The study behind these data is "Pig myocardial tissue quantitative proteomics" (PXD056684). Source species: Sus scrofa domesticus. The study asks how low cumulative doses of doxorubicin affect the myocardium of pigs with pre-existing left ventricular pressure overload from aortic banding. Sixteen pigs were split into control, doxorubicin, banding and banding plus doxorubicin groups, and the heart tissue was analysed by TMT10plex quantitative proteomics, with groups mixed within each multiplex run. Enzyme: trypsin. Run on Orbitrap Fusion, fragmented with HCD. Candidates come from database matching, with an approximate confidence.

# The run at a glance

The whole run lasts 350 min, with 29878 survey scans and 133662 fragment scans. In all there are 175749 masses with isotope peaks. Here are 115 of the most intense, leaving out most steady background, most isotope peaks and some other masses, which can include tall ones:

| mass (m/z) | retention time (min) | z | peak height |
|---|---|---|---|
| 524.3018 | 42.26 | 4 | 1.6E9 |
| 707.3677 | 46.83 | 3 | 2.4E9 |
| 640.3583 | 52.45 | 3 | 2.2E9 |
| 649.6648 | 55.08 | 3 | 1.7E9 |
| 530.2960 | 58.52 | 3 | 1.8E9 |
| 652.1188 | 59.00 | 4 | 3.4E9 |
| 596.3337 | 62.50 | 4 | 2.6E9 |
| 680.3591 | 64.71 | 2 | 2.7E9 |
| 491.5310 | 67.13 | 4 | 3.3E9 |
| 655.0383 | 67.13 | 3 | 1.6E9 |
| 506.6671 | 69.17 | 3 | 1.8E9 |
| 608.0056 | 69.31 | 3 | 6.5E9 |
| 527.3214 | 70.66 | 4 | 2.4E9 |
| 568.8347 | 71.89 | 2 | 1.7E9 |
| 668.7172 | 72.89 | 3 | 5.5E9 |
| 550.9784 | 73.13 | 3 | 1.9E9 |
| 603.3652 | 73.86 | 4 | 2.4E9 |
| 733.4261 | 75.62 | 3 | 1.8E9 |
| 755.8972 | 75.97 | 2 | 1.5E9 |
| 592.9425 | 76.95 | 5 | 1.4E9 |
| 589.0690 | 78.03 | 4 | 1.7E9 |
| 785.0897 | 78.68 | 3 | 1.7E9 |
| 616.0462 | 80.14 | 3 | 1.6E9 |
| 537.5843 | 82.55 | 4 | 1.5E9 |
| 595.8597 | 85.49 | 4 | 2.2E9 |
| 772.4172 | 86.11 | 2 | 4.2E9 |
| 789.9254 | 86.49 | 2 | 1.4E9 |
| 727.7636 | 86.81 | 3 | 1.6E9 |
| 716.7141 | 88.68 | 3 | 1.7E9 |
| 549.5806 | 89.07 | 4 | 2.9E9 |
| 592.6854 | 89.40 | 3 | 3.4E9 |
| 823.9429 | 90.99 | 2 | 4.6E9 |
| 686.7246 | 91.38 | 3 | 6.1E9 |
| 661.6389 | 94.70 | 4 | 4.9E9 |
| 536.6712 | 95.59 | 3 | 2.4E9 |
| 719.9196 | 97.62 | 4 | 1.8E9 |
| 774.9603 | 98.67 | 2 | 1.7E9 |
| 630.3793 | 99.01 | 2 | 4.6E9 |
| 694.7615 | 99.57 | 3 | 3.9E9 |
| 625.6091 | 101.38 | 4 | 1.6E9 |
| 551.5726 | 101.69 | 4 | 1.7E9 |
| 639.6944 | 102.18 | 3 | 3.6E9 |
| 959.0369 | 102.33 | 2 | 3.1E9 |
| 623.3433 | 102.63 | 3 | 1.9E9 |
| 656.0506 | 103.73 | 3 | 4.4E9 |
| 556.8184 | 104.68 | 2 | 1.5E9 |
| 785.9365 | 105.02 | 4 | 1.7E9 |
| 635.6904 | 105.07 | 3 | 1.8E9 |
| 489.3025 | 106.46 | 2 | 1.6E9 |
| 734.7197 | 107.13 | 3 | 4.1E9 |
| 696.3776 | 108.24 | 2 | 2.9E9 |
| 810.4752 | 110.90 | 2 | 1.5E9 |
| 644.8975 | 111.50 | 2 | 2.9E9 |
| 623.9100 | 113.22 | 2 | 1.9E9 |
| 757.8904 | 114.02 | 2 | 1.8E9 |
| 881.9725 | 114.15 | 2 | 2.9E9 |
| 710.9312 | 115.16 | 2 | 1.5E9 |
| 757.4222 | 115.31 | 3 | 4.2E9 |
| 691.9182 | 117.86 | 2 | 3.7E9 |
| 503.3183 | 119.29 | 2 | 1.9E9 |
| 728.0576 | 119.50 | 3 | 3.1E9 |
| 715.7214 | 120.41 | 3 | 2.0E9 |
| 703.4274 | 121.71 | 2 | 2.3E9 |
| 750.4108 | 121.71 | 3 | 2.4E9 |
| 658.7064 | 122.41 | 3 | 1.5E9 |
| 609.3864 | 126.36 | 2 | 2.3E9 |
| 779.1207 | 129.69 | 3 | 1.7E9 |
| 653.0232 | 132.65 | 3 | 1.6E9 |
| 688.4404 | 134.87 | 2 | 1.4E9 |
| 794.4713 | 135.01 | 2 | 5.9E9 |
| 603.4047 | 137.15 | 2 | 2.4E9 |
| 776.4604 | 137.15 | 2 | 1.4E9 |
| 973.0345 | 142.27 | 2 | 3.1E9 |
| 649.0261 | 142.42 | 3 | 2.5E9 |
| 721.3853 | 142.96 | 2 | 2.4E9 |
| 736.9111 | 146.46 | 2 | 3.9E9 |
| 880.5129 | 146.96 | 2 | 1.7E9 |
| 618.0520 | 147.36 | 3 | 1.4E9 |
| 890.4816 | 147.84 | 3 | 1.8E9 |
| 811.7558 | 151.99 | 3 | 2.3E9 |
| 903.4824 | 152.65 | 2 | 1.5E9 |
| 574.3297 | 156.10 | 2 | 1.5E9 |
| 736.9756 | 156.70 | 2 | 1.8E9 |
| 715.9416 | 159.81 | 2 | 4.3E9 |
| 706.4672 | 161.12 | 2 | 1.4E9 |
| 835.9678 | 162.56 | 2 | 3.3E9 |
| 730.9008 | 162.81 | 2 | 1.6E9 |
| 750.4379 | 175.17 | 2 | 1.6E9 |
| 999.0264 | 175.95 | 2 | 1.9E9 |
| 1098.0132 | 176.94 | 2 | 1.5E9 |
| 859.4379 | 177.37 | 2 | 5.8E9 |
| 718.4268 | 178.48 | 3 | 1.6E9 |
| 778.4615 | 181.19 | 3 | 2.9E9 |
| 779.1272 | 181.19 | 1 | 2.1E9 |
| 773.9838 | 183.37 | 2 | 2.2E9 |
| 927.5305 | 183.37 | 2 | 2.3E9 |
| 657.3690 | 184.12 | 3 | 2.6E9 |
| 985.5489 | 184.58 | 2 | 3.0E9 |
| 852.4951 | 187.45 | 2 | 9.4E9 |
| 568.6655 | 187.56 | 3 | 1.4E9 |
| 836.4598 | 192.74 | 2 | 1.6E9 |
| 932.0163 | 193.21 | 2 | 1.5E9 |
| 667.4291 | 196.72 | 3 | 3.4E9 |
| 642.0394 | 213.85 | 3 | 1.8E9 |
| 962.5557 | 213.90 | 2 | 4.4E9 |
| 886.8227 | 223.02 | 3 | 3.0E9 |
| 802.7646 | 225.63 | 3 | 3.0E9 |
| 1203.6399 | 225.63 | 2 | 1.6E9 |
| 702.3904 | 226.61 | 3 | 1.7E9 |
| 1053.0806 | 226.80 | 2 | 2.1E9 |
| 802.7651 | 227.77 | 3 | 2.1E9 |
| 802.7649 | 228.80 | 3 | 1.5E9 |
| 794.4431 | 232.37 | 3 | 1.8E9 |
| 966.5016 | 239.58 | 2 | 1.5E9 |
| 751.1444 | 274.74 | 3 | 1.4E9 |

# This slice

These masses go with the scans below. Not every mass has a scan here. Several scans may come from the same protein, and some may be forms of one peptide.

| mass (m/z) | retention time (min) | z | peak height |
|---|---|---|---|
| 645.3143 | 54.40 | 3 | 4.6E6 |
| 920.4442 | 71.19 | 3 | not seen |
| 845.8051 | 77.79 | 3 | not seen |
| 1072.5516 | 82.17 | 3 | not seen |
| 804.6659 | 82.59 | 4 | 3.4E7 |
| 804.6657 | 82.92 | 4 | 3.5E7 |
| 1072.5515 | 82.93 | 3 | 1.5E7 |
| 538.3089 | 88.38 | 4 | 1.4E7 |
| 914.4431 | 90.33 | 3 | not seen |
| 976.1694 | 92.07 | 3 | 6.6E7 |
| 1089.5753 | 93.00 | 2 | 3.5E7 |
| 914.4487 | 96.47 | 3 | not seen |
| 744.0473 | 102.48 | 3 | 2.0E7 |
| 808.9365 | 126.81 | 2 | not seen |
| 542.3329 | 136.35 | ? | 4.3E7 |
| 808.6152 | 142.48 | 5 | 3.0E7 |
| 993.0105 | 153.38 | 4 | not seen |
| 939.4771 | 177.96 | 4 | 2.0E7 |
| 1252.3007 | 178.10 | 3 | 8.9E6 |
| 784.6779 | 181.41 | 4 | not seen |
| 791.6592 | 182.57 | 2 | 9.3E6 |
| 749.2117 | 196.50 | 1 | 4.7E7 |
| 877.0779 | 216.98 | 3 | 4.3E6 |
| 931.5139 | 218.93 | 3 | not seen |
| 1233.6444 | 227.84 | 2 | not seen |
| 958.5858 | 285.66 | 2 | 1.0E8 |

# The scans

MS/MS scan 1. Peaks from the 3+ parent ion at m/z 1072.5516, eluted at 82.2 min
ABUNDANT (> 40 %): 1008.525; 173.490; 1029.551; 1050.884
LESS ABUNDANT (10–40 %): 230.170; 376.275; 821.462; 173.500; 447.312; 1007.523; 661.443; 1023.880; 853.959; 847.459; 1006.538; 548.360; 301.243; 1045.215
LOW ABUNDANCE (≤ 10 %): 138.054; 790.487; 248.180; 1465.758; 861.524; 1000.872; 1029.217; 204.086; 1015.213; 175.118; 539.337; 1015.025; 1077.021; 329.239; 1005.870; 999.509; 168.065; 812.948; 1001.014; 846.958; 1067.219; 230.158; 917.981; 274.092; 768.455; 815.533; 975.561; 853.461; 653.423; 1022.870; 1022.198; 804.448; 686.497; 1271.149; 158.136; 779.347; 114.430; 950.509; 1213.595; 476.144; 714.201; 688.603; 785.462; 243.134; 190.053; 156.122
Proposed peptides:
#1 (tmt)-VK(tmt)EM(ox)TERLEEEEEMNAELTAK(tmt) picked at isotope +3 | 30%
#2 (tmt)-VK(tmt)EMTERLEEEEEM(ox)NAELTAK(tmt) picked at isotope +3 | 30%
#3 (tmt)-VK(tmt)EM(ox)TERLEEEEEMN(deam)AELTAK(tmt) picked at isotope +2 | 25%
From: a variant or close relative of Myosin-7 (MYH7, P79293)
Ions assigned, assuming the first: 230.170 -> cleaved tag; 301.243 -> a1; 329.239 -> b1; 376.275 -> y1; 447.312 -> y2; 548.360 -> y3; 661.443 -> y4; 686.497 -> b2; 790.487 -> y5; 815.533 -> b3; 861.524 -> y6; 975.561 -> y7

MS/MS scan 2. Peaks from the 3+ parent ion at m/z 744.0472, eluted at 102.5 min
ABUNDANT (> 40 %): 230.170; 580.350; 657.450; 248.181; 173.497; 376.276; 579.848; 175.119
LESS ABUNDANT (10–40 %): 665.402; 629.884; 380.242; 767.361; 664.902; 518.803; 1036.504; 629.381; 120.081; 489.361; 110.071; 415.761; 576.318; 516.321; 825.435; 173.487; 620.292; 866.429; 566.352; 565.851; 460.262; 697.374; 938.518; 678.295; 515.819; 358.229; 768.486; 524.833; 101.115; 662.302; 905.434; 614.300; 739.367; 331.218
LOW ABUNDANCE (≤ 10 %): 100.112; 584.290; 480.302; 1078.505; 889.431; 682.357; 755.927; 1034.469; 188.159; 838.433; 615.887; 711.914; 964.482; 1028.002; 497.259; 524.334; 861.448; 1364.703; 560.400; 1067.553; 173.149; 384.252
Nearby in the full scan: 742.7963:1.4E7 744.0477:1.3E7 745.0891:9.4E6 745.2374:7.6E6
Proposed peptides:
#1 (tmt)-TEC(cam)FVPDDK(tmt)EEFVR picked at isotope +1 | 99%
From: a variant or close relative of Myosin-7 (MYH7, P79293)
Ions assigned: 120.081 -> imm. F; 175.119 -> y1; 230.170 -> cleaved tag; 331.218 -> b1; 460.262 -> b2; 518.803 -> y6 2+; 576.318 -> y7 2+; 620.292 -> b3; 682.357 -> y9 2+; 739.367 -> a4; 767.361 -> b4; 838.433 -> a5; 866.429 -> b5; 1028.002 -> b13 2+; 1078.505 -> b7

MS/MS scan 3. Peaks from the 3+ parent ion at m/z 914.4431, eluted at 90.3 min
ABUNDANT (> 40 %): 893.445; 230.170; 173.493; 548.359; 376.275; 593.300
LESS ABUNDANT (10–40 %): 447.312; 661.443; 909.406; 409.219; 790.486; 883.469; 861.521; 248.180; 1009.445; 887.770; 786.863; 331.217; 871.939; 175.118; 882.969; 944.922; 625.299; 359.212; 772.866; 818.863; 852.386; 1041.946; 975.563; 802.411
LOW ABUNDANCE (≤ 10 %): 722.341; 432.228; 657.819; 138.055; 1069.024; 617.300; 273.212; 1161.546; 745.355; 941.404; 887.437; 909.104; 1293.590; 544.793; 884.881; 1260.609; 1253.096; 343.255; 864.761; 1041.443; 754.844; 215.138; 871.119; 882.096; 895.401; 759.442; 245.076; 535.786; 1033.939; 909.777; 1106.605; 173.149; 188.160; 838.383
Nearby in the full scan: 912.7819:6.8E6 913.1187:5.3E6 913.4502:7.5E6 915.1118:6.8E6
Proposed peptides:
#1 (tmt)-EMTERLEEEEEMNAELTAK(tmt) picked at isotope +1 | 75%
#2 (tmt)-EMTERLEEEEEMN(deam)AELTAK(tmt) | 15%
A deamidated peptide is hard to tell from a heavier isotope of the unmodified one.
From: a variant or close relative of Myosin-7 (MYH7, P79293)
Ions assigned, assuming the first: 230.170 -> cleaved tag; 331.217 -> a1; 359.212 -> b1; 376.275 -> y1; 447.312 -> y2; 548.359 -> y3; 661.443 -> y4; 790.486 -> y5; 861.521 -> y6; 975.563 -> y7; 1106.605 -> y8

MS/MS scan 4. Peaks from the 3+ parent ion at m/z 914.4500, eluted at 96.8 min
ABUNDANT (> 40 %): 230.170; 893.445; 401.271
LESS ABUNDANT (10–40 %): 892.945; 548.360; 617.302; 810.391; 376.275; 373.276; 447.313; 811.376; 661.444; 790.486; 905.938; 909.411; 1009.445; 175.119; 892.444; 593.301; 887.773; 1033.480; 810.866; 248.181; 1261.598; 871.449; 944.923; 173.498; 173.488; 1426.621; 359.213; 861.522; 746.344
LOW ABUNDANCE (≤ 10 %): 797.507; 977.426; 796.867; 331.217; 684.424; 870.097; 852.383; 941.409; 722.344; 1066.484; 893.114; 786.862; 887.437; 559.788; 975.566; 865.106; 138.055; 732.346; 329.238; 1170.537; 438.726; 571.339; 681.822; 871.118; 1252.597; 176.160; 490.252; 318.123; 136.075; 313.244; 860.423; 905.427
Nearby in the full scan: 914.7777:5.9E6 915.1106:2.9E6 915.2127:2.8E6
Proposed peptides:
#1 (tmt)-EMTERLEEEEEMNAELTAK(tmt) picked at isotope +1 | 99%
From: a variant or close relative of Myosin-7 (MYH7, P79293)
Ions assigned: 230.170 -> cleaved tag; 331.217 -> a1; 359.213 -> b1; 376.275 -> y1; 438.726 -> b5 2+; 447.313 -> y2; 490.252 -> b2; 548.360 -> y3; 559.788 -> b7 2+; 661.444 -> y4; 790.486 -> y5; 861.522 -> y6; 975.566 -> y7

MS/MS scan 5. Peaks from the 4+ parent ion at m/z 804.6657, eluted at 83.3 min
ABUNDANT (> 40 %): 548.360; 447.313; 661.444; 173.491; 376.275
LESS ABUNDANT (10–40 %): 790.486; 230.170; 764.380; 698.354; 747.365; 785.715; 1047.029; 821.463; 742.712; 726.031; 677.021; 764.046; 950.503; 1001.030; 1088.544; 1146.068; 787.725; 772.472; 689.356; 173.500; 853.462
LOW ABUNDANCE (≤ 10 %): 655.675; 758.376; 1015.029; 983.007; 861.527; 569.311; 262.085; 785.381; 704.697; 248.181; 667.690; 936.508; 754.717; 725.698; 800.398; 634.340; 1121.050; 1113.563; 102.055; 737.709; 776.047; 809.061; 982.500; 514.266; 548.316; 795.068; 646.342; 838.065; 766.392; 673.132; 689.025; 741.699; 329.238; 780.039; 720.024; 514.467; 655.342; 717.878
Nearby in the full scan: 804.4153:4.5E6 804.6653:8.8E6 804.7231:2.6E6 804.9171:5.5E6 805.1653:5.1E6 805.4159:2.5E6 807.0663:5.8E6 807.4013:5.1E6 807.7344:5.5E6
Proposed peptides:
#1 (tmt)-VK(tmt)EM(ox)TERLEEEEEMN(deam)AELTAK(tmt) picked at isotope +2 | 75%
#2 (tmt)-VK(tmt)EM(ox)TERLEEEEEMNAELTAK(tmt) picked at isotope +3 | 10%
#3 (tmt)-VK(tmt)EMTERLEEEEEM(ox)NAELTAK(tmt) picked at isotope +3 | 5%
From: a variant or close relative of Myosin-7 (MYH7, P79293)
Ions assigned, assuming the first: 102.055 -> imm. E; 230.170 -> cleaved tag; 329.238 -> b1; 376.275 -> y1; 447.313 -> y2; 548.360 -> y3; 634.340 -> internal K(tmt)EM(ox); 661.444 -> y4; 772.472 -> y5-H2O; 790.486 -> y5; 861.527 -> y6

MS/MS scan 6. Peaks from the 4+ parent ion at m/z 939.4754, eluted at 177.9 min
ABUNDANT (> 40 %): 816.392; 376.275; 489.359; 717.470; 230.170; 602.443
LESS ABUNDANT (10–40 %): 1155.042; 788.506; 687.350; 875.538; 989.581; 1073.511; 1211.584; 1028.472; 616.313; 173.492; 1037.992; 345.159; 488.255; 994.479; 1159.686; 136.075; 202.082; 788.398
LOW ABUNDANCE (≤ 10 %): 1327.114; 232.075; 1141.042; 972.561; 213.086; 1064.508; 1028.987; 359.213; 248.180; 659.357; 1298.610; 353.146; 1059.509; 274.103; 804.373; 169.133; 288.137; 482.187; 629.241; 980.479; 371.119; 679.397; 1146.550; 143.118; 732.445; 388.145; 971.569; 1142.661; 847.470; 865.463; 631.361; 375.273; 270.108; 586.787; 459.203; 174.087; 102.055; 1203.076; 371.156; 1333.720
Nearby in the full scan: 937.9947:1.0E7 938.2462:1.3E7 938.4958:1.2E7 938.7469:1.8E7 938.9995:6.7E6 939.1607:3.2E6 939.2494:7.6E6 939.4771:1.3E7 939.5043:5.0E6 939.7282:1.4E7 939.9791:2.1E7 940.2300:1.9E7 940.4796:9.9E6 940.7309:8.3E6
Proposed peptides:
#1 (tmt)-EEQAEPDGTE(cam)DADK(tmt)SAYLMGLNSADLLK(tmt) | 40%
#2 (tmt)-EEQAEPDGTEDADK(tmt)SAYLM(cam)GLNSADLLK(tmt) | 10%
#3 (tmt)-EEQAEPDGTEDAD(cam)K(tmt)SAYLMGLNSADLLK(tmt) | 5%
#4 (tmt)-EEQAEPDGTED(cam)ADK(tmt)SAYLMGLNSADLLK(tmt) | 5%
Localization is not certain.
From: a variant or close relative of Myosin-7 (MYH7, P79293), if the peptide is right
Ions assigned, assuming the first: 102.055 -> imm. E; 136.075 -> imm. Y; 174.087 -> internal NS-CO; 202.082 -> internal NS; 213.086 -> internal PD; 230.170 -> cleaved tag; 270.108 -> internal PDG; 274.103 -> internal DGT; 359.213 -> b1; 371.156 -> internal PDGT; 376.275 -> y1; 388.145 -> internal NSAD; 488.255 -> b2; 489.359 -> y2; 602.443 -> y3; 616.313 -> b3; 631.361 -> internal ADK(tmt)S; 659.357 -> a4; 679.397 -> internal K(tmt)SAY; 687.350 -> b4; 717.470 -> y4; 788.398 -> a5; 788.506 -> y5; 816.392 -> b5; 875.538 -> y6; 971.569 -> y7-H2O; 972.561 -> y7-NH3; 989.581 -> y7; 1028.472 -> b7; 1142.661 -> y9-NH3; 1159.686 -> y9; 1298.610 -> b19 2+; 1327.114 -> b20 2+

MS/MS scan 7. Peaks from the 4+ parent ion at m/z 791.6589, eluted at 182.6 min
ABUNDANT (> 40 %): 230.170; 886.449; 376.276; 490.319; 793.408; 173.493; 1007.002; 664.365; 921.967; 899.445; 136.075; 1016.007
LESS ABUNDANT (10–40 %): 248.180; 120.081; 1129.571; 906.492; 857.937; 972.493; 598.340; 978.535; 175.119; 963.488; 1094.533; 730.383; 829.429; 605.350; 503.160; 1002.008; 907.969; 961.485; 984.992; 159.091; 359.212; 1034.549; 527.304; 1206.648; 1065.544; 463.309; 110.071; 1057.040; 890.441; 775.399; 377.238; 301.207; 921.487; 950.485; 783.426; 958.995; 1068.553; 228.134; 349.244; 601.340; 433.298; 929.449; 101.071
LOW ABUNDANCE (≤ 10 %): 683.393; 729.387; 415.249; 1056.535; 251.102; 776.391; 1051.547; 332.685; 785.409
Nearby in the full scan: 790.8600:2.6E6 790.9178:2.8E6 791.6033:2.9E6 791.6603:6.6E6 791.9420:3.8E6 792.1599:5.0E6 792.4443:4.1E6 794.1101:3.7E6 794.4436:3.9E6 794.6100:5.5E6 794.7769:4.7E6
Proposed peptides:
#1 (tmt)-ELEEISERLEEAGGASSVQIEM(cam)NK(tmt) | 25%
#2 (tmt)-ELEEISERLEEAGGASSVQIE(cam)MNK(tmt) | 15%
Localization is not certain.
From: a variant or close relative of Myosin-7 (MYH7, P79293), if the peptide is right
Ions assigned, assuming the first: 101.071 -> imm. Q; 230.170 -> cleaved tag; 359.212 -> b1; 376.276 -> y1; 490.319 -> y2; 601.340 -> b3; 729.387 -> b10 2+; 730.383 -> b4; 829.429 -> b12 2+; 857.937 -> b13 2+; 886.449 -> b14 2+; 921.967 -> b15 2+

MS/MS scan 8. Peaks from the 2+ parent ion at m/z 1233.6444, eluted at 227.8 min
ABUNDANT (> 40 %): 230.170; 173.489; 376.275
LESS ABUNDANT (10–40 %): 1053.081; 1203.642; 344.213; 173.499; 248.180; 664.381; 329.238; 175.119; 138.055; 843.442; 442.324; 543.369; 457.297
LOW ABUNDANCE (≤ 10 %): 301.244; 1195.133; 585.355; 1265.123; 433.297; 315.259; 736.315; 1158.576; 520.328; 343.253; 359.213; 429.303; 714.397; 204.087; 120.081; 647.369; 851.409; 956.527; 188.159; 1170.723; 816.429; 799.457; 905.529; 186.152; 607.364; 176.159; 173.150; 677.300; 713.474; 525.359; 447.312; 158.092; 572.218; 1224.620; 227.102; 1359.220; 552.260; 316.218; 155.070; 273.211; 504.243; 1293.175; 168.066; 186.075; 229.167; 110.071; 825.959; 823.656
Proposed peptides:
#1 (tmt)-NLQEEISDLTTQTAETSK(tmt) | 65%
From: a variant or close relative of Myosin-7 (MYH7, P79293), if the peptide is right
Ions assigned: 230.170 -> cleaved tag; 316.218 -> a1; 344.213 -> b1; 376.275 -> y1; 429.303 -> a2; 457.297 -> b2; 585.355 -> b3; 714.397 -> b4; 843.442 -> b5; 956.527 -> b6; 1158.576 -> b8

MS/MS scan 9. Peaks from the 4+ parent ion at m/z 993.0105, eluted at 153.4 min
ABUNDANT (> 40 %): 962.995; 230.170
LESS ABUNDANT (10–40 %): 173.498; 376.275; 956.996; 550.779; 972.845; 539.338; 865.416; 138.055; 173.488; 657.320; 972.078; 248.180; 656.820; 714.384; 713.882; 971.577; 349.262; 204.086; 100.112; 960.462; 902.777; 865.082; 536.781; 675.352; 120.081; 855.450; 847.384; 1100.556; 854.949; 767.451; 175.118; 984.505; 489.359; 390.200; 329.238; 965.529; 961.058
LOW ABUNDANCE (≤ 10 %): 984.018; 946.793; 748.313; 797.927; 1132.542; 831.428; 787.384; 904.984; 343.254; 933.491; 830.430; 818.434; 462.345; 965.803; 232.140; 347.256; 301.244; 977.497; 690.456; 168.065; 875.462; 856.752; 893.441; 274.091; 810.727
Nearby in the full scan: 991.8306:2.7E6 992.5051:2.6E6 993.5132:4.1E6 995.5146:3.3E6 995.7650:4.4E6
Proposed peptides:
#1 (tmt)-QREEQAEPDGTEVADK(tmt)AGYLMGLNSAEMLK(tmt) picked at isotope +1 | 35%
#2 (tmt)-QREEQAEPDGTEVADK(tmt)AGYLMGLN(deam)SAEMLK(tmt) | 25%
A deamidated peptide is hard to tell from a heavier isotope of the unmodified one.
From: a variant or close relative of Myosin-7 (MYH7, P79293), if the peptide is right
Ions assigned, assuming the first: 230.170 -> cleaved tag; 376.275 -> y1; 489.359 -> y2; 550.779 -> b7 2+; 656.820 -> b9 2+; 657.320 -> b9 2+ M+1; 854.949 -> y14-H2O 2+; 855.450 -> y14-NH3 2+; 1100.556 -> b7

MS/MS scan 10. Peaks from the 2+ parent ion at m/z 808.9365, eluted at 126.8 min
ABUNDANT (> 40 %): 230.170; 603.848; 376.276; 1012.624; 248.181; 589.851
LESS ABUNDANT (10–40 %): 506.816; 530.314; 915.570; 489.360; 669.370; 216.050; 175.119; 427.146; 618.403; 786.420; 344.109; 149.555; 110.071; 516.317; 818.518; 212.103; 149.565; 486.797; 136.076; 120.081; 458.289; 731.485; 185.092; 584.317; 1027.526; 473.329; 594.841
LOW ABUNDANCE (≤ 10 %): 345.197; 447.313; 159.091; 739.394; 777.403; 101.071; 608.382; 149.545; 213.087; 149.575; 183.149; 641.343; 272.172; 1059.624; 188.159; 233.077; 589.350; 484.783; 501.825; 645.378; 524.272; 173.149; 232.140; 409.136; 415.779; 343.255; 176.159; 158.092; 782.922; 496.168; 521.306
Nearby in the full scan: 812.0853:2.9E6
Proposed peptides:
#1 (tmt)-LEEAGGATSAQVPR picked at isotope +2 | 50%
From: a variant or close relative of Myosin-7 (MYH7, P79293), if the peptide is right
Ions assigned: 101.071 -> imm. Q; 158.092 -> y1-NH3; 175.119 -> y1; 230.170 -> cleaved tag; 272.172 -> y2; 343.255 -> b1; 786.420 -> b6; 1027.526 -> b9-H2O

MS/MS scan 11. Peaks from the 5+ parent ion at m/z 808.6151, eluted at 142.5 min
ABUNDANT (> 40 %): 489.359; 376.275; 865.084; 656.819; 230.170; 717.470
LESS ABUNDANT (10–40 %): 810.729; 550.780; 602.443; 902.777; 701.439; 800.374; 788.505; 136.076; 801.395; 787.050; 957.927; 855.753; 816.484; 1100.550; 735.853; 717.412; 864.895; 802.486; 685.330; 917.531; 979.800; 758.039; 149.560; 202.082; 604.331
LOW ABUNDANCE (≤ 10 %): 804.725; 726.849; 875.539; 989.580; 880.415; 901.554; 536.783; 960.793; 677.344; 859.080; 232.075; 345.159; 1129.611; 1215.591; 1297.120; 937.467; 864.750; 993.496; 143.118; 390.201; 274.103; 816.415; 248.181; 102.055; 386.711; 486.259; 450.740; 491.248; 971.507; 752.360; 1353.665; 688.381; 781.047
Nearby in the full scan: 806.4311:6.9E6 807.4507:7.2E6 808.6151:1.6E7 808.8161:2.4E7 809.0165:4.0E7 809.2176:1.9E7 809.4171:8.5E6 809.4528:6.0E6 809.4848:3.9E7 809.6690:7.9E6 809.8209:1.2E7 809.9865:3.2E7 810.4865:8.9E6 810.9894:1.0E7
Proposed peptides:
#1 (tmt)-QREEQAEPDGTEDADK(tmt)SAYLM(cam)GLNSADLLK(tmt) | 40%
#2 (tmt)-QREEQAEPDGTED(cam)ADK(tmt)SAYLMGLNSADLLK(tmt) | 10%
#3 (tmt)-QREEQAEPDGTEDAD(cam)K(tmt)SAYLMGLNSADLLK(tmt) | 10%
#4 (tmt)-QREEQAEPDGTE(cam)DADK(tmt)SAYLMGLNSADLLK(tmt) | 5%
Localization is not certain.
From: a variant or close relative of Myosin-7 (MYH7, P79293), if the peptide is right
Ions assigned, assuming the first: 102.055 -> imm. E; 136.076 -> imm. Y; 202.082 -> internal NS; 230.170 -> cleaved tag; 274.103 -> internal DGT; 376.275 -> y1; 386.711 -> b4 2+; 450.740 -> b5 2+; 486.259 -> b6 2+; 489.359 -> y2; 550.780 -> b7 2+; 602.443 -> y3; 656.819 -> b9 2+; 685.330 -> b10 2+; 717.470 -> y4; 726.849 -> b11-H2O 2+; 735.853 -> b11 2+; 788.505 -> y5; 800.374 -> b12 2+; 875.539 -> y6; 960.793 -> b21 3+; 971.507 -> b6; 979.800 -> b22 3+; 989.580 -> y7; 1100.550 -> b7

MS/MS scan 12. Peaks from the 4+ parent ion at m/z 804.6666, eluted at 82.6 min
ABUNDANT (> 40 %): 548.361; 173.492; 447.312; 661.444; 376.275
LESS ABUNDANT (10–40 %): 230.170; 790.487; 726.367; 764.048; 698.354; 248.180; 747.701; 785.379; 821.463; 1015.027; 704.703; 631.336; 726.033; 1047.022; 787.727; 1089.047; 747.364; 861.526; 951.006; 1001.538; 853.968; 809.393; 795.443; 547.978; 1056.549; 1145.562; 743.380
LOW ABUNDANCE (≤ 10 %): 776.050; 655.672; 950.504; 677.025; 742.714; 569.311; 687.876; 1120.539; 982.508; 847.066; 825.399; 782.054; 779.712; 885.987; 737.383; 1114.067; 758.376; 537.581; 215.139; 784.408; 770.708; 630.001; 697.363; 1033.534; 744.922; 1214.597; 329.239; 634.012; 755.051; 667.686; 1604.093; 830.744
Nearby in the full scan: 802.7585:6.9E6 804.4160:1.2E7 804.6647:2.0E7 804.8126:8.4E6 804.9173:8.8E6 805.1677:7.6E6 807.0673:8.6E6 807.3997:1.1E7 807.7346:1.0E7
Proposed peptides:
#1 (tmt)-VK(tmt)EM(ox)TERLEEEEEMN(deam)AELTAK(tmt) picked at isotope +2 | 85%
From: a variant or close relative of Myosin-7 (MYH7, P79293)
Ions assigned: 230.170 -> cleaved tag; 329.239 -> b1; 376.275 -> y1; 447.312 -> y2; 548.361 -> y3; 661.444 -> y4; 790.487 -> y5; 861.526 -> y6

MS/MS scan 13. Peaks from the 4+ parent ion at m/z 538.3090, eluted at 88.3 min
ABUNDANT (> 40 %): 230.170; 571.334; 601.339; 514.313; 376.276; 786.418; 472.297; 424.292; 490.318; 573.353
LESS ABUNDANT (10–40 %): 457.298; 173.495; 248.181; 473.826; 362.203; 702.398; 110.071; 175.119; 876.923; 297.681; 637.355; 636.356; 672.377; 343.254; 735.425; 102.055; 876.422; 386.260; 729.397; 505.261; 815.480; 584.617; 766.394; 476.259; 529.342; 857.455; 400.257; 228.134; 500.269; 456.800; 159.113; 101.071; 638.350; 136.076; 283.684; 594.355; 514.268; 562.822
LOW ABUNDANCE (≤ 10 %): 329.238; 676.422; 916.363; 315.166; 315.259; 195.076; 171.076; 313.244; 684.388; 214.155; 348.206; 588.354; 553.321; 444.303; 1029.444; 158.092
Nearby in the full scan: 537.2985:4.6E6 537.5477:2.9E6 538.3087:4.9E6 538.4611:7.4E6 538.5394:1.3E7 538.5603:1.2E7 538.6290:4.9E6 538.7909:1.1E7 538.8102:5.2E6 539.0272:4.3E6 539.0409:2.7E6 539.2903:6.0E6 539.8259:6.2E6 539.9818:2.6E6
Proposed peptides:
#1 (tmt)-LEEAGGVTSTQIELNK(tmt) picked at isotope +3 | 90%
From: a variant or close relative of Myosin-7 (MYH7, P79293)
Ions assigned: 101.071 -> imm. Q; 102.055 -> imm. E; 230.170 -> cleaved tag; 315.166 -> internal GGVT; 315.259 -> a1; 343.254 -> b1; 376.276 -> y1; 444.303 -> a2; 472.297 -> b2; 490.318 -> y2; 601.339 -> b3; 672.377 -> b4; 729.397 -> b5; 786.418 -> b6

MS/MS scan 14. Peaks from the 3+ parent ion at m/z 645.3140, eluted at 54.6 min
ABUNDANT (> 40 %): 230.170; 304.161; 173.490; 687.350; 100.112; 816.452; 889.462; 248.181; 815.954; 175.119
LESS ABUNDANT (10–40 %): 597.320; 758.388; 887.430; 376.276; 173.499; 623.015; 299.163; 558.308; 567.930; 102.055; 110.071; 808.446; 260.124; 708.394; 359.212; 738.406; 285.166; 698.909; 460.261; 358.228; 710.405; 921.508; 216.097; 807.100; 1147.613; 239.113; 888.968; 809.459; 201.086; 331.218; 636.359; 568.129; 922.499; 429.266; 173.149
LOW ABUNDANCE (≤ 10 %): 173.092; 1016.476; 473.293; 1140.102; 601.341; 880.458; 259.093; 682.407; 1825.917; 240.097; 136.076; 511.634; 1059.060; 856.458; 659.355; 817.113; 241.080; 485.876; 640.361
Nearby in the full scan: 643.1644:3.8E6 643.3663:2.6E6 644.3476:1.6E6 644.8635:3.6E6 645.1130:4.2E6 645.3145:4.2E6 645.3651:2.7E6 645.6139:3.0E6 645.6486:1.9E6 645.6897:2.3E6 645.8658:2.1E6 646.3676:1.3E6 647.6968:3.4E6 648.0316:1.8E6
Proposed peptides:
#1 (tmt)-QAEEAEEQAN(deam)TQLSR | 55%
#2 (tmt)-QAEEAEEQANTQ(deam)LSR | 20%
#3 (tmt)-QAEEAEEQ(deam)ANTQLSR | 15%
From: a variant or close relative of Myosin-7 (MYH7, P79293)
Ions assigned, assuming the first: 102.055 -> imm. E; 175.119 -> y1; 230.170 -> cleaved tag; 358.228 -> b1; 429.266 -> b2; 558.308 -> b3; 659.355 -> a4; 687.350 -> b4; 758.388 -> b5; 887.430 -> b6; 1016.476 -> b7

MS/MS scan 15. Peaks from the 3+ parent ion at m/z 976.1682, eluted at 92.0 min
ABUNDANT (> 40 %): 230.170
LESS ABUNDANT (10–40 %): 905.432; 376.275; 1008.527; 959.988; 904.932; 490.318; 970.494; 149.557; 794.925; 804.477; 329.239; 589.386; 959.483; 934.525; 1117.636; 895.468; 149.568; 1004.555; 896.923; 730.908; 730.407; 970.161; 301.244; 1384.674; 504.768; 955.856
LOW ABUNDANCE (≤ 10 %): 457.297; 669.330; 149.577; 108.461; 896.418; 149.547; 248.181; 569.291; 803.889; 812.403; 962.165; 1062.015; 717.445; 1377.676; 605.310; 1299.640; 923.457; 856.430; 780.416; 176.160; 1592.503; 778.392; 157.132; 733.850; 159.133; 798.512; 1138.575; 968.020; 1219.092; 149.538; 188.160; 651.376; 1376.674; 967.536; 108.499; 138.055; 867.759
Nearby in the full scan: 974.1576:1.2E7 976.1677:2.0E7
Proposed peptides:
#1 (tmt)-VQHE(co2)LEEAEERADIAESQVNK(tmt) | 35%
#2 (tmt)-VQHELE(co2)EAEERADIAESQVNK(tmt) | 35%
#3 (tmt)-VQHELEE(co2)AEERADIAESQVNK(tmt) | 10%
Localization is not certain.
From: a variant or close relative of Myosin-7 (MYH7, P79293)
Ions assigned, assuming the first: 230.170 -> cleaved tag; 301.244 -> a1; 329.239 -> b1; 376.275 -> y1; 457.297 -> b2; 490.318 -> y2; 589.386 -> y3; 605.310 -> b8 2+; 717.445 -> y4; 730.407 -> y11 2+; 730.908 -> y11 2+ M+1; 794.925 -> y12 2+; 803.889 -> b11-NH3 2+; 804.477 -> y5; 812.403 -> b11 2+; 896.418 -> b13-H2O 2+; 896.923 -> b13-NH3 2+; 905.432 -> b13 2+; 959.483 -> y15 2+; 959.988 -> y15 2+ M+1; 970.161 -> precursor-H2O 3+; 970.494 -> precursor-NH3 3+; 1004.555 -> y7; 1062.015 -> b16 2+; 1117.636 -> y8; 1138.575 -> b7; 1219.092 -> b19 2+; 1299.640 -> y20 2+

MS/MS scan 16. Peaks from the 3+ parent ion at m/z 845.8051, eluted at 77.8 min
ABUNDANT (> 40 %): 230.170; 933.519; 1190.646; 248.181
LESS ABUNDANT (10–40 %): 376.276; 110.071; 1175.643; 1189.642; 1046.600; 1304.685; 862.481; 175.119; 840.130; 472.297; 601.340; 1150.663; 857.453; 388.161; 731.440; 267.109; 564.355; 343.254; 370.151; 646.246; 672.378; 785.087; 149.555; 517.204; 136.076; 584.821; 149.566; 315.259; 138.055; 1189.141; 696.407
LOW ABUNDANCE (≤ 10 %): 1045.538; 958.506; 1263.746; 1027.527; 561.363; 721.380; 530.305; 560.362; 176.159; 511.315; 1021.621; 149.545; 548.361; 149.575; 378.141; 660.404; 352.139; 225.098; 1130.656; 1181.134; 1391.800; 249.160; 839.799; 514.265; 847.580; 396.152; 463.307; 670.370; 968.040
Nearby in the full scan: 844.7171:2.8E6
Proposed peptides:
#1 (tmt)-LEEAGGASSVQIEM(cam)NK(tmt)K(tmt) | 25%
#2 (tmt)-LEEAGGASSVQIE(cam)MNK(tmt)K(tmt) | 15%
Localization is not certain.
From: a variant or close relative of Myosin-7 (MYH7, P79293), if the peptide is right
Ions assigned, assuming the first: 230.170 -> cleaved tag; 315.259 -> a1; 343.254 -> b1; 376.276 -> y1; 472.297 -> b2; 601.340 -> b3; 672.378 -> b4; 839.799 -> precursor-H2O 3+; 840.130 -> precursor-NH3 3+; 847.580 -> y3; 857.453 -> b7; 968.040 -> y14 2+

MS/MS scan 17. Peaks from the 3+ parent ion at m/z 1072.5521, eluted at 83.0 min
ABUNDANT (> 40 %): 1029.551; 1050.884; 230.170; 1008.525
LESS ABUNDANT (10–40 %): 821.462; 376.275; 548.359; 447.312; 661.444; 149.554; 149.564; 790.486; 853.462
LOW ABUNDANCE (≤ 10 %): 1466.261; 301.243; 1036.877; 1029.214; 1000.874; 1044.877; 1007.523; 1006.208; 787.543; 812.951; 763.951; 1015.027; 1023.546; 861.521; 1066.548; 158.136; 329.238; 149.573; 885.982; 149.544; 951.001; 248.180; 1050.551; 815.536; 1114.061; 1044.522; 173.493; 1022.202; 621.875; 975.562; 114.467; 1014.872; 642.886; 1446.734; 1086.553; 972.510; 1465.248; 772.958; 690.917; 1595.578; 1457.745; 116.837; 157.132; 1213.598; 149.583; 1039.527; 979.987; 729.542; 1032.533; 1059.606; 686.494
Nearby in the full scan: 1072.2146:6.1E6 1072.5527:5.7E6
Proposed peptides:
#1 (tmt)-VK(tmt)EMTERLEEEEEM(ox)N(deam)AELTAK(tmt) picked at isotope +2 | 40%
#2 (tmt)-VK(tmt)EM(ox)TERLEEEEEMNAELTAK(tmt) picked at isotope +3 | 25%
#3 (tmt)-VK(tmt)EMTERLEEEEEM(ox)NAELTAK(tmt) picked at isotope +3 | 20%
From: a variant or close relative of Myosin-7 (MYH7, P79293)
Ions assigned, assuming the first: 230.170 -> cleaved tag; 301.243 -> a1; 329.238 -> b1; 376.275 -> y1; 447.312 -> y2; 548.359 -> y3; 661.444 -> y4; 686.494 -> b2; 787.543 -> a3; 790.486 -> y5; 815.536 -> b3; 861.521 -> y6; 972.510 -> b12-H2O 2+; 1050.551 -> precursor-CH4SO 3+; 1050.884 -> precursor-CH4SO 3+ M+1

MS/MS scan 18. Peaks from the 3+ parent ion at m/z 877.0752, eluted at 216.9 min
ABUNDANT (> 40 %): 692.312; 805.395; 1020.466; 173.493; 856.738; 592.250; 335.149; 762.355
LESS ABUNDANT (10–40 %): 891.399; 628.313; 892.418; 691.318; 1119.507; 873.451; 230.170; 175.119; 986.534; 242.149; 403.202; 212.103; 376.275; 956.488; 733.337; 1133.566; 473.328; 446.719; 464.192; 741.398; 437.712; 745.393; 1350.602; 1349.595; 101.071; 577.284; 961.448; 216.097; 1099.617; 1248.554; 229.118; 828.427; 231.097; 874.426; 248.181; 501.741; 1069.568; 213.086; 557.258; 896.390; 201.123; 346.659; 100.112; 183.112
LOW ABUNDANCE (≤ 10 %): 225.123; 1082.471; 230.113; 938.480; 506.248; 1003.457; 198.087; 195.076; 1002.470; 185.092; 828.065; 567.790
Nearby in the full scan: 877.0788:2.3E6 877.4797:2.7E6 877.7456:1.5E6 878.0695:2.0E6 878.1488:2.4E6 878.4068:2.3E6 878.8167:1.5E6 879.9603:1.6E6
Proposed peptides:
#1 (tmt)-M(ox)ESDLTQLQSEVEEAVQEC(cam)R picked at isotope +3 | 50%
#2 (tmt)-M(ox)ESDLTQ(deam)LQSEVEEAVQEC(cam)R picked at isotope +2 | 30%
#3 (tmt)-M(ox)ESDLTQLQ(deam)SEVEEAVQEC(cam)R picked at isotope +2 | 20%
A deamidated peptide is hard to tell from a heavier isotope of the unmodified one.
From: a variant or close relative of Myosin-7 (MYH7, P79293)
Ions assigned, assuming the first: 101.071 -> imm. Q; 175.119 -> y1; 230.170 -> cleaved tag; 335.149 -> y2; 464.192 -> y3; 506.248 -> b2; 592.250 -> y4; 691.318 -> y5; 762.355 -> y6; 891.399 -> y7; 1119.507 -> y9; 1248.554 -> y10

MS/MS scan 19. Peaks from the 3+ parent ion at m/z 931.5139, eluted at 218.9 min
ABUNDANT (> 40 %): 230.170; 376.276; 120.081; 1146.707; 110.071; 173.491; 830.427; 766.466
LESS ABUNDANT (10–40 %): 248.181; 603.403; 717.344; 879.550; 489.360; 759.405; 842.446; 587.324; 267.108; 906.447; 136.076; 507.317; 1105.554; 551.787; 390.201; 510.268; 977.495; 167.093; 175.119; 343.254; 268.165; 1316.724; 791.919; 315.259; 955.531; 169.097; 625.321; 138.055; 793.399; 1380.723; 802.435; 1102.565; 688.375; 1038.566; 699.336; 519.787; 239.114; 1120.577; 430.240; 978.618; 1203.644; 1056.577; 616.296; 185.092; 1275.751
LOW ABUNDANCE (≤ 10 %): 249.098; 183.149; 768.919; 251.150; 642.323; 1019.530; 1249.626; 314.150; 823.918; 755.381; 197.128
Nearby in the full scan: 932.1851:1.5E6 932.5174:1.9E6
Proposed peptides:
#1 (tmt)-IEDMAM(ox)LTHLNEPAVLYNLK(tmt) picked at isotope +3 | 45%
#2 (tmt)-IEDM(ox)AMLTHLNEPAVLYNLK(tmt) picked at isotope +3 | 40%
Localization is not certain.
From: a variant or close relative of Myosin-7 (MYH7, P79293)
Ions assigned, assuming the first: 110.071 -> imm. H; 136.076 -> imm. Y; 230.170 -> cleaved tag; 268.165 -> internal PAV; 315.259 -> a1; 343.254 -> b1; 376.276 -> y1; 489.360 -> y2; 587.324 -> b3; 603.403 -> y3; 766.466 -> y4; 879.550 -> y5; 906.447 -> b14 2+; 978.618 -> y6; 1146.707 -> y8; 1275.751 -> y9

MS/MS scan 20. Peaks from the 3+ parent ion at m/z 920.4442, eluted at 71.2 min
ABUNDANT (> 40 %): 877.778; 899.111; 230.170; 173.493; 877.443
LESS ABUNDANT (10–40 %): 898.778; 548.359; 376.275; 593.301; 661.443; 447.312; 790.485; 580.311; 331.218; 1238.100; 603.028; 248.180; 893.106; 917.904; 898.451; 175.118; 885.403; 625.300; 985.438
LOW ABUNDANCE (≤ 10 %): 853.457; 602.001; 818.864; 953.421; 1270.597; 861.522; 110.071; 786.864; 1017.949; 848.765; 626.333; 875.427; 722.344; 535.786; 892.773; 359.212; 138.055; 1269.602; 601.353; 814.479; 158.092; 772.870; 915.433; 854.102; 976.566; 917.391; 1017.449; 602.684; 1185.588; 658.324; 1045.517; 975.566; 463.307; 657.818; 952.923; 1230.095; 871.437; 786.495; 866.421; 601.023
Proposed peptides:
#1 (tmt)-EMTERLEEEEEM(ox)N(deam)AELTAK(tmt) picked at isotope +2 | 65%
#2 (tmt)-EMTERLEEEEEM(ox)NAELTAK(tmt) picked at isotope +3 | 15%
#3 (tmt)-EM(ox)TERLEEEEEMNAELTAK(tmt) picked at isotope +3 | 10%
From: a variant or close relative of Myosin-7 (MYH7, P79293)
Ions assigned, assuming the first: 230.170 -> cleaved tag; 331.218 -> a1; 359.212 -> b1; 376.275 -> y1; 447.312 -> y2; 548.359 -> y3; 661.443 -> y4; 790.485 -> y5; 861.522 -> y6

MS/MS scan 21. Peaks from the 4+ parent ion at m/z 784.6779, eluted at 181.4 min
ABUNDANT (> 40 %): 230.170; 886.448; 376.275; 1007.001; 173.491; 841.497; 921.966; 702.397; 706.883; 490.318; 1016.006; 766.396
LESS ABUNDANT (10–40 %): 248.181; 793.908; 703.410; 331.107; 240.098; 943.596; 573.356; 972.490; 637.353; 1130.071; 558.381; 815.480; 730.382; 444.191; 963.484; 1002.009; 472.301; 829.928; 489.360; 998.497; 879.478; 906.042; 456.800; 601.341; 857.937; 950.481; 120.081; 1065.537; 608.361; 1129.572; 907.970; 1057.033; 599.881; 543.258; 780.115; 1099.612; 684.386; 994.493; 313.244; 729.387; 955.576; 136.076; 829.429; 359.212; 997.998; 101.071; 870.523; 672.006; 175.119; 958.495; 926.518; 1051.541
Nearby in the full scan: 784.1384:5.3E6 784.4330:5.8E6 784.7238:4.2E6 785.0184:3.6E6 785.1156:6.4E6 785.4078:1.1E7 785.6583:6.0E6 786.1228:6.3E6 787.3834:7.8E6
Proposed peptides:
#1 (tmt)-ELEELSERLEEAGGVTSTQIELNK(tmt) picked at isotope +3 | 90%
From: a variant or close relative of Myosin-7 (MYH7, P79293)
Ions assigned: 101.071 -> imm. Q; 230.170 -> cleaved tag; 359.212 -> b1; 376.275 -> y1; 472.301 -> b2; 490.318 -> y2; 601.341 -> b3; 729.387 -> b10 2+; 730.382 -> b4; 793.908 -> b11 2+; 829.429 -> b12 2+; 829.928 -> b12 2+ M+1; 857.937 -> b13 2+; 886.448 -> b14 2+; 955.576 -> y6-H2O

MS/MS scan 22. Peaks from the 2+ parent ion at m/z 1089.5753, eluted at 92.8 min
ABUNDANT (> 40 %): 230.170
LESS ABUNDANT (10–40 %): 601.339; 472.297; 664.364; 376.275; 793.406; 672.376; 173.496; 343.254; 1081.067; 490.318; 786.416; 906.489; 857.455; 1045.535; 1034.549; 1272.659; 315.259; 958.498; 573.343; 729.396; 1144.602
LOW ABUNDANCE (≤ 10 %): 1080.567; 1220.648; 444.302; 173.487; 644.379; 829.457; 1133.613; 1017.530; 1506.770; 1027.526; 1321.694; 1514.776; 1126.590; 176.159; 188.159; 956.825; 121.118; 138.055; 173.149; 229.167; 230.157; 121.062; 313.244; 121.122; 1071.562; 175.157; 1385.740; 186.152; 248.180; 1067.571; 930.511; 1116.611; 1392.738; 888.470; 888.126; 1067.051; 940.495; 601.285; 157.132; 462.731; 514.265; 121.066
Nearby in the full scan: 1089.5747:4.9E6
Proposed peptides:
#1 (tmt)-LEEAGGASSVQIE(cam)MNK(tmt) | 45%
#2 (tmt)-LEEAGGASSVQIEM(cam)NK(tmt) | 30%
Localization is not certain.
From: a variant or close relative of Myosin-7 (MYH7, P79293), if the peptide is right
Ions assigned, assuming the first: 230.170 -> cleaved tag; 315.259 -> a1; 343.254 -> b1; 376.275 -> y1; 444.302 -> a2; 472.297 -> b2; 490.318 -> y2; 573.343 -> a3; 601.339 -> b3; 644.379 -> a4; 672.376 -> b4; 729.396 -> b5; 786.416 -> b6; 829.457 -> a7; 857.455 -> b7; 1080.567 -> precursor-H2O 2+; 1081.067 -> precursor-NH3 2+; 1321.694 -> y9; 1392.738 -> y10; 1506.770 -> y12

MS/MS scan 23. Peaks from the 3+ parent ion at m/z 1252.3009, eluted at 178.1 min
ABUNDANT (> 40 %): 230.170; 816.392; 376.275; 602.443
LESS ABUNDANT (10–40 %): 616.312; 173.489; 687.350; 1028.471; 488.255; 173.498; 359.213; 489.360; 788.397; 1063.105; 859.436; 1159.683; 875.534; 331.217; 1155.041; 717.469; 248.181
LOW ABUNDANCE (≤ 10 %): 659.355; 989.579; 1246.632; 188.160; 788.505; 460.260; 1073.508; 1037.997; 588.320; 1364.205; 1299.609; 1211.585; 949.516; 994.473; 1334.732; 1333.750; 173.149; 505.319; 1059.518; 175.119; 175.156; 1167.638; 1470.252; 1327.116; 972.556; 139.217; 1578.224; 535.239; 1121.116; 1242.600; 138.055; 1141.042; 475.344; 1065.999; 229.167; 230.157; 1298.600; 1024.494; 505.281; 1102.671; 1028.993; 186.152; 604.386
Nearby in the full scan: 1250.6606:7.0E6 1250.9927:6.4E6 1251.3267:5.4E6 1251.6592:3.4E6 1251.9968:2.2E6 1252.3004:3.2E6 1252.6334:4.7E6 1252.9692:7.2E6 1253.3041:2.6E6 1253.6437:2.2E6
Proposed peptides:
#1 (tmt)-EEQAEPDGTEDADK(tmt)SAYLM(cam)GLNSADLLK(tmt) | 30%
#2 (tmt)-EEQAEPDGTE(cam)DADK(tmt)SAYLMGLNSADLLK(tmt) | 30%
#3 (tmt)-EEQAEPDGTED(cam)ADK(tmt)SAYLMGLNSADLLK(tmt) | 5%
#4 (tmt)-EEQAEPDGTEDAD(cam)K(tmt)SAYLMGLNSADLLK(tmt) | 5%
Localization is not certain.
From: a variant or close relative of Myosin-7 (MYH7, P79293), if the peptide is right
Ions assigned, assuming the first: 230.170 -> cleaved tag; 331.217 -> a1; 359.213 -> b1; 376.275 -> y1; 460.260 -> a2; 488.255 -> b2; 489.360 -> y2; 588.320 -> a3; 602.443 -> y3; 616.312 -> b3; 659.355 -> a4; 687.350 -> b4; 717.469 -> y4; 788.397 -> a5; 788.505 -> y5; 816.392 -> b5; 875.534 -> y6; 972.556 -> y7-NH3; 989.579 -> y7; 1028.471 -> b7; 1102.671 -> y8; 1159.683 -> y9; 1246.632 -> precursor-NH3 3+; 1298.600 -> b19 2+; 1327.116 -> b20 2+; 1364.205 -> y21 2+; 1470.252 -> y23 2+

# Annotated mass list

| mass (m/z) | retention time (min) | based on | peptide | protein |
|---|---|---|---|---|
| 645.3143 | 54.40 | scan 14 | (tmt)-QAEEAEEQAN(deam)TQLSR (uncertain) | a variant or close relative of MYH7 |
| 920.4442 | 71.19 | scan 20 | (tmt)-EMTERLEEEEEM(ox)N(deam)AELTAK(tmt) picked at isotope +2 (modification uncertain) | a variant or close relative of MYH7 |
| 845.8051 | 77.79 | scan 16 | (tmt)-LEEAGGASSVQIEM(cam)NK(tmt)K(tmt) (only a guess) | a variant or close relative of MYH7, if the peptide is right |
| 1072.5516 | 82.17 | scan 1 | (tmt)-VK(tmt)EM(ox)TERLEEEEEMNAELTAK(tmt) picked at isotope +3 (modification uncertain) | a variant or close relative of MYH7 |
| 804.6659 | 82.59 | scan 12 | (tmt)-VK(tmt)EM(ox)TERLEEEEEMN(deam)AELTAK(tmt) picked at isotope +2 | a variant or close relative of MYH7 |
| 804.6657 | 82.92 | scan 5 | (tmt)-VK(tmt)EM(ox)TERLEEEEEMN(deam)AELTAK(tmt) picked at isotope +2 (modification uncertain) | a variant or close relative of MYH7 |
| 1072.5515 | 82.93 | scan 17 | (tmt)-VK(tmt)EMTERLEEEEEM(ox)N(deam)AELTAK(tmt) picked at isotope +2 (modification uncertain) | a variant or close relative of MYH7 |
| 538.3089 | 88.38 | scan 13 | (tmt)-LEEAGGVTSTQIELNK(tmt) picked at isotope +3 | a variant or close relative of MYH7 |
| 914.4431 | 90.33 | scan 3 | (tmt)-EMTERLEEEEEMNAELTAK(tmt) picked at isotope +1 (uncertain) | a variant or close relative of MYH7 |
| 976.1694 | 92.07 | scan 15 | (tmt)-VQHE(co2)LEEAEERADIAESQVNK(tmt) (site uncertain) | a variant or close relative of MYH7 |
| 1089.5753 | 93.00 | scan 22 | (tmt)-LEEAGGASSVQIE(cam)MNK(tmt) (only a guess) | a variant or close relative of MYH7, if the peptide is right |
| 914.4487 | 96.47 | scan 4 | (tmt)-EMTERLEEEEEMNAELTAK(tmt) picked at isotope +1 | a variant or close relative of MYH7 |
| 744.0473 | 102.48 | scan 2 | (tmt)-TEC(cam)FVPDDK(tmt)EEFVR picked at isotope +1 | a variant or close relative of MYH7 |
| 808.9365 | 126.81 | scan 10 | (tmt)-LEEAGGATSAQVPR picked at isotope +2 (uncertain) | a variant or close relative of MYH7, if the peptide is right |
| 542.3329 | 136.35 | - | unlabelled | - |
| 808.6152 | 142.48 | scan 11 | (tmt)-QREEQAEPDGTEDADK(tmt)SAYLM(cam)GLNSADLLK(tmt) (only a guess) | a variant or close relative of MYH7, if the peptide is right |
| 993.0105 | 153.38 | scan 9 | (tmt)-QREEQAEPDGTEVADK(tmt)AGYLMGLNSAEMLK(tmt) picked at isotope +1 (only a guess) | a variant or close relative of MYH7, if the peptide is right |
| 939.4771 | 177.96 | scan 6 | (tmt)-EEQAEPDGTE(cam)DADK(tmt)SAYLMGLNSADLLK(tmt) (only a guess) | a variant or close relative of MYH7, if the peptide is right |
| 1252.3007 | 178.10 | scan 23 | (tmt)-EEQAEPDGTEDADK(tmt)SAYLM(cam)GLNSADLLK(tmt) (only a guess) | a variant or close relative of MYH7, if the peptide is right |
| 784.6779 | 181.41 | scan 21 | (tmt)-ELEELSERLEEAGGVTSTQIELNK(tmt) picked at isotope +3 | a variant or close relative of MYH7 |
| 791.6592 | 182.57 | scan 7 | (tmt)-ELEEISERLEEAGGASSVQIEM(cam)NK(tmt) (only a guess) | a variant or close relative of MYH7, if the peptide is right |
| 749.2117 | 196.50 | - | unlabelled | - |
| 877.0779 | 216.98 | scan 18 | (tmt)-M(ox)ESDLTQLQSEVEEAVQEC(cam)R picked at isotope +3 (uncertain) | a variant or close relative of MYH7 |
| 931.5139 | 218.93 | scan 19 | (tmt)-IEDMAM(ox)LTHLNEPAVLYNLK(tmt) picked at isotope +3 (site uncertain) | a variant or close relative of MYH7 |
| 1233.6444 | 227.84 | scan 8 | (tmt)-NLQEEISDLTTQTAETSK(tmt) (uncertain) | a variant or close relative of MYH7, if the peptide is right |
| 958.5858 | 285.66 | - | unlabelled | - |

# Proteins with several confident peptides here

- Scans 1, 2, 3, 4, 5, 12, 13, 14, 15, 17, 18, 19, 20 and 21: 9 peptides of Myosin-7 (MYH7, P79293) or of its close relatives. Scans 6, 7, 8, 9, 10, 11, 16, 22 and 23 may belong here too.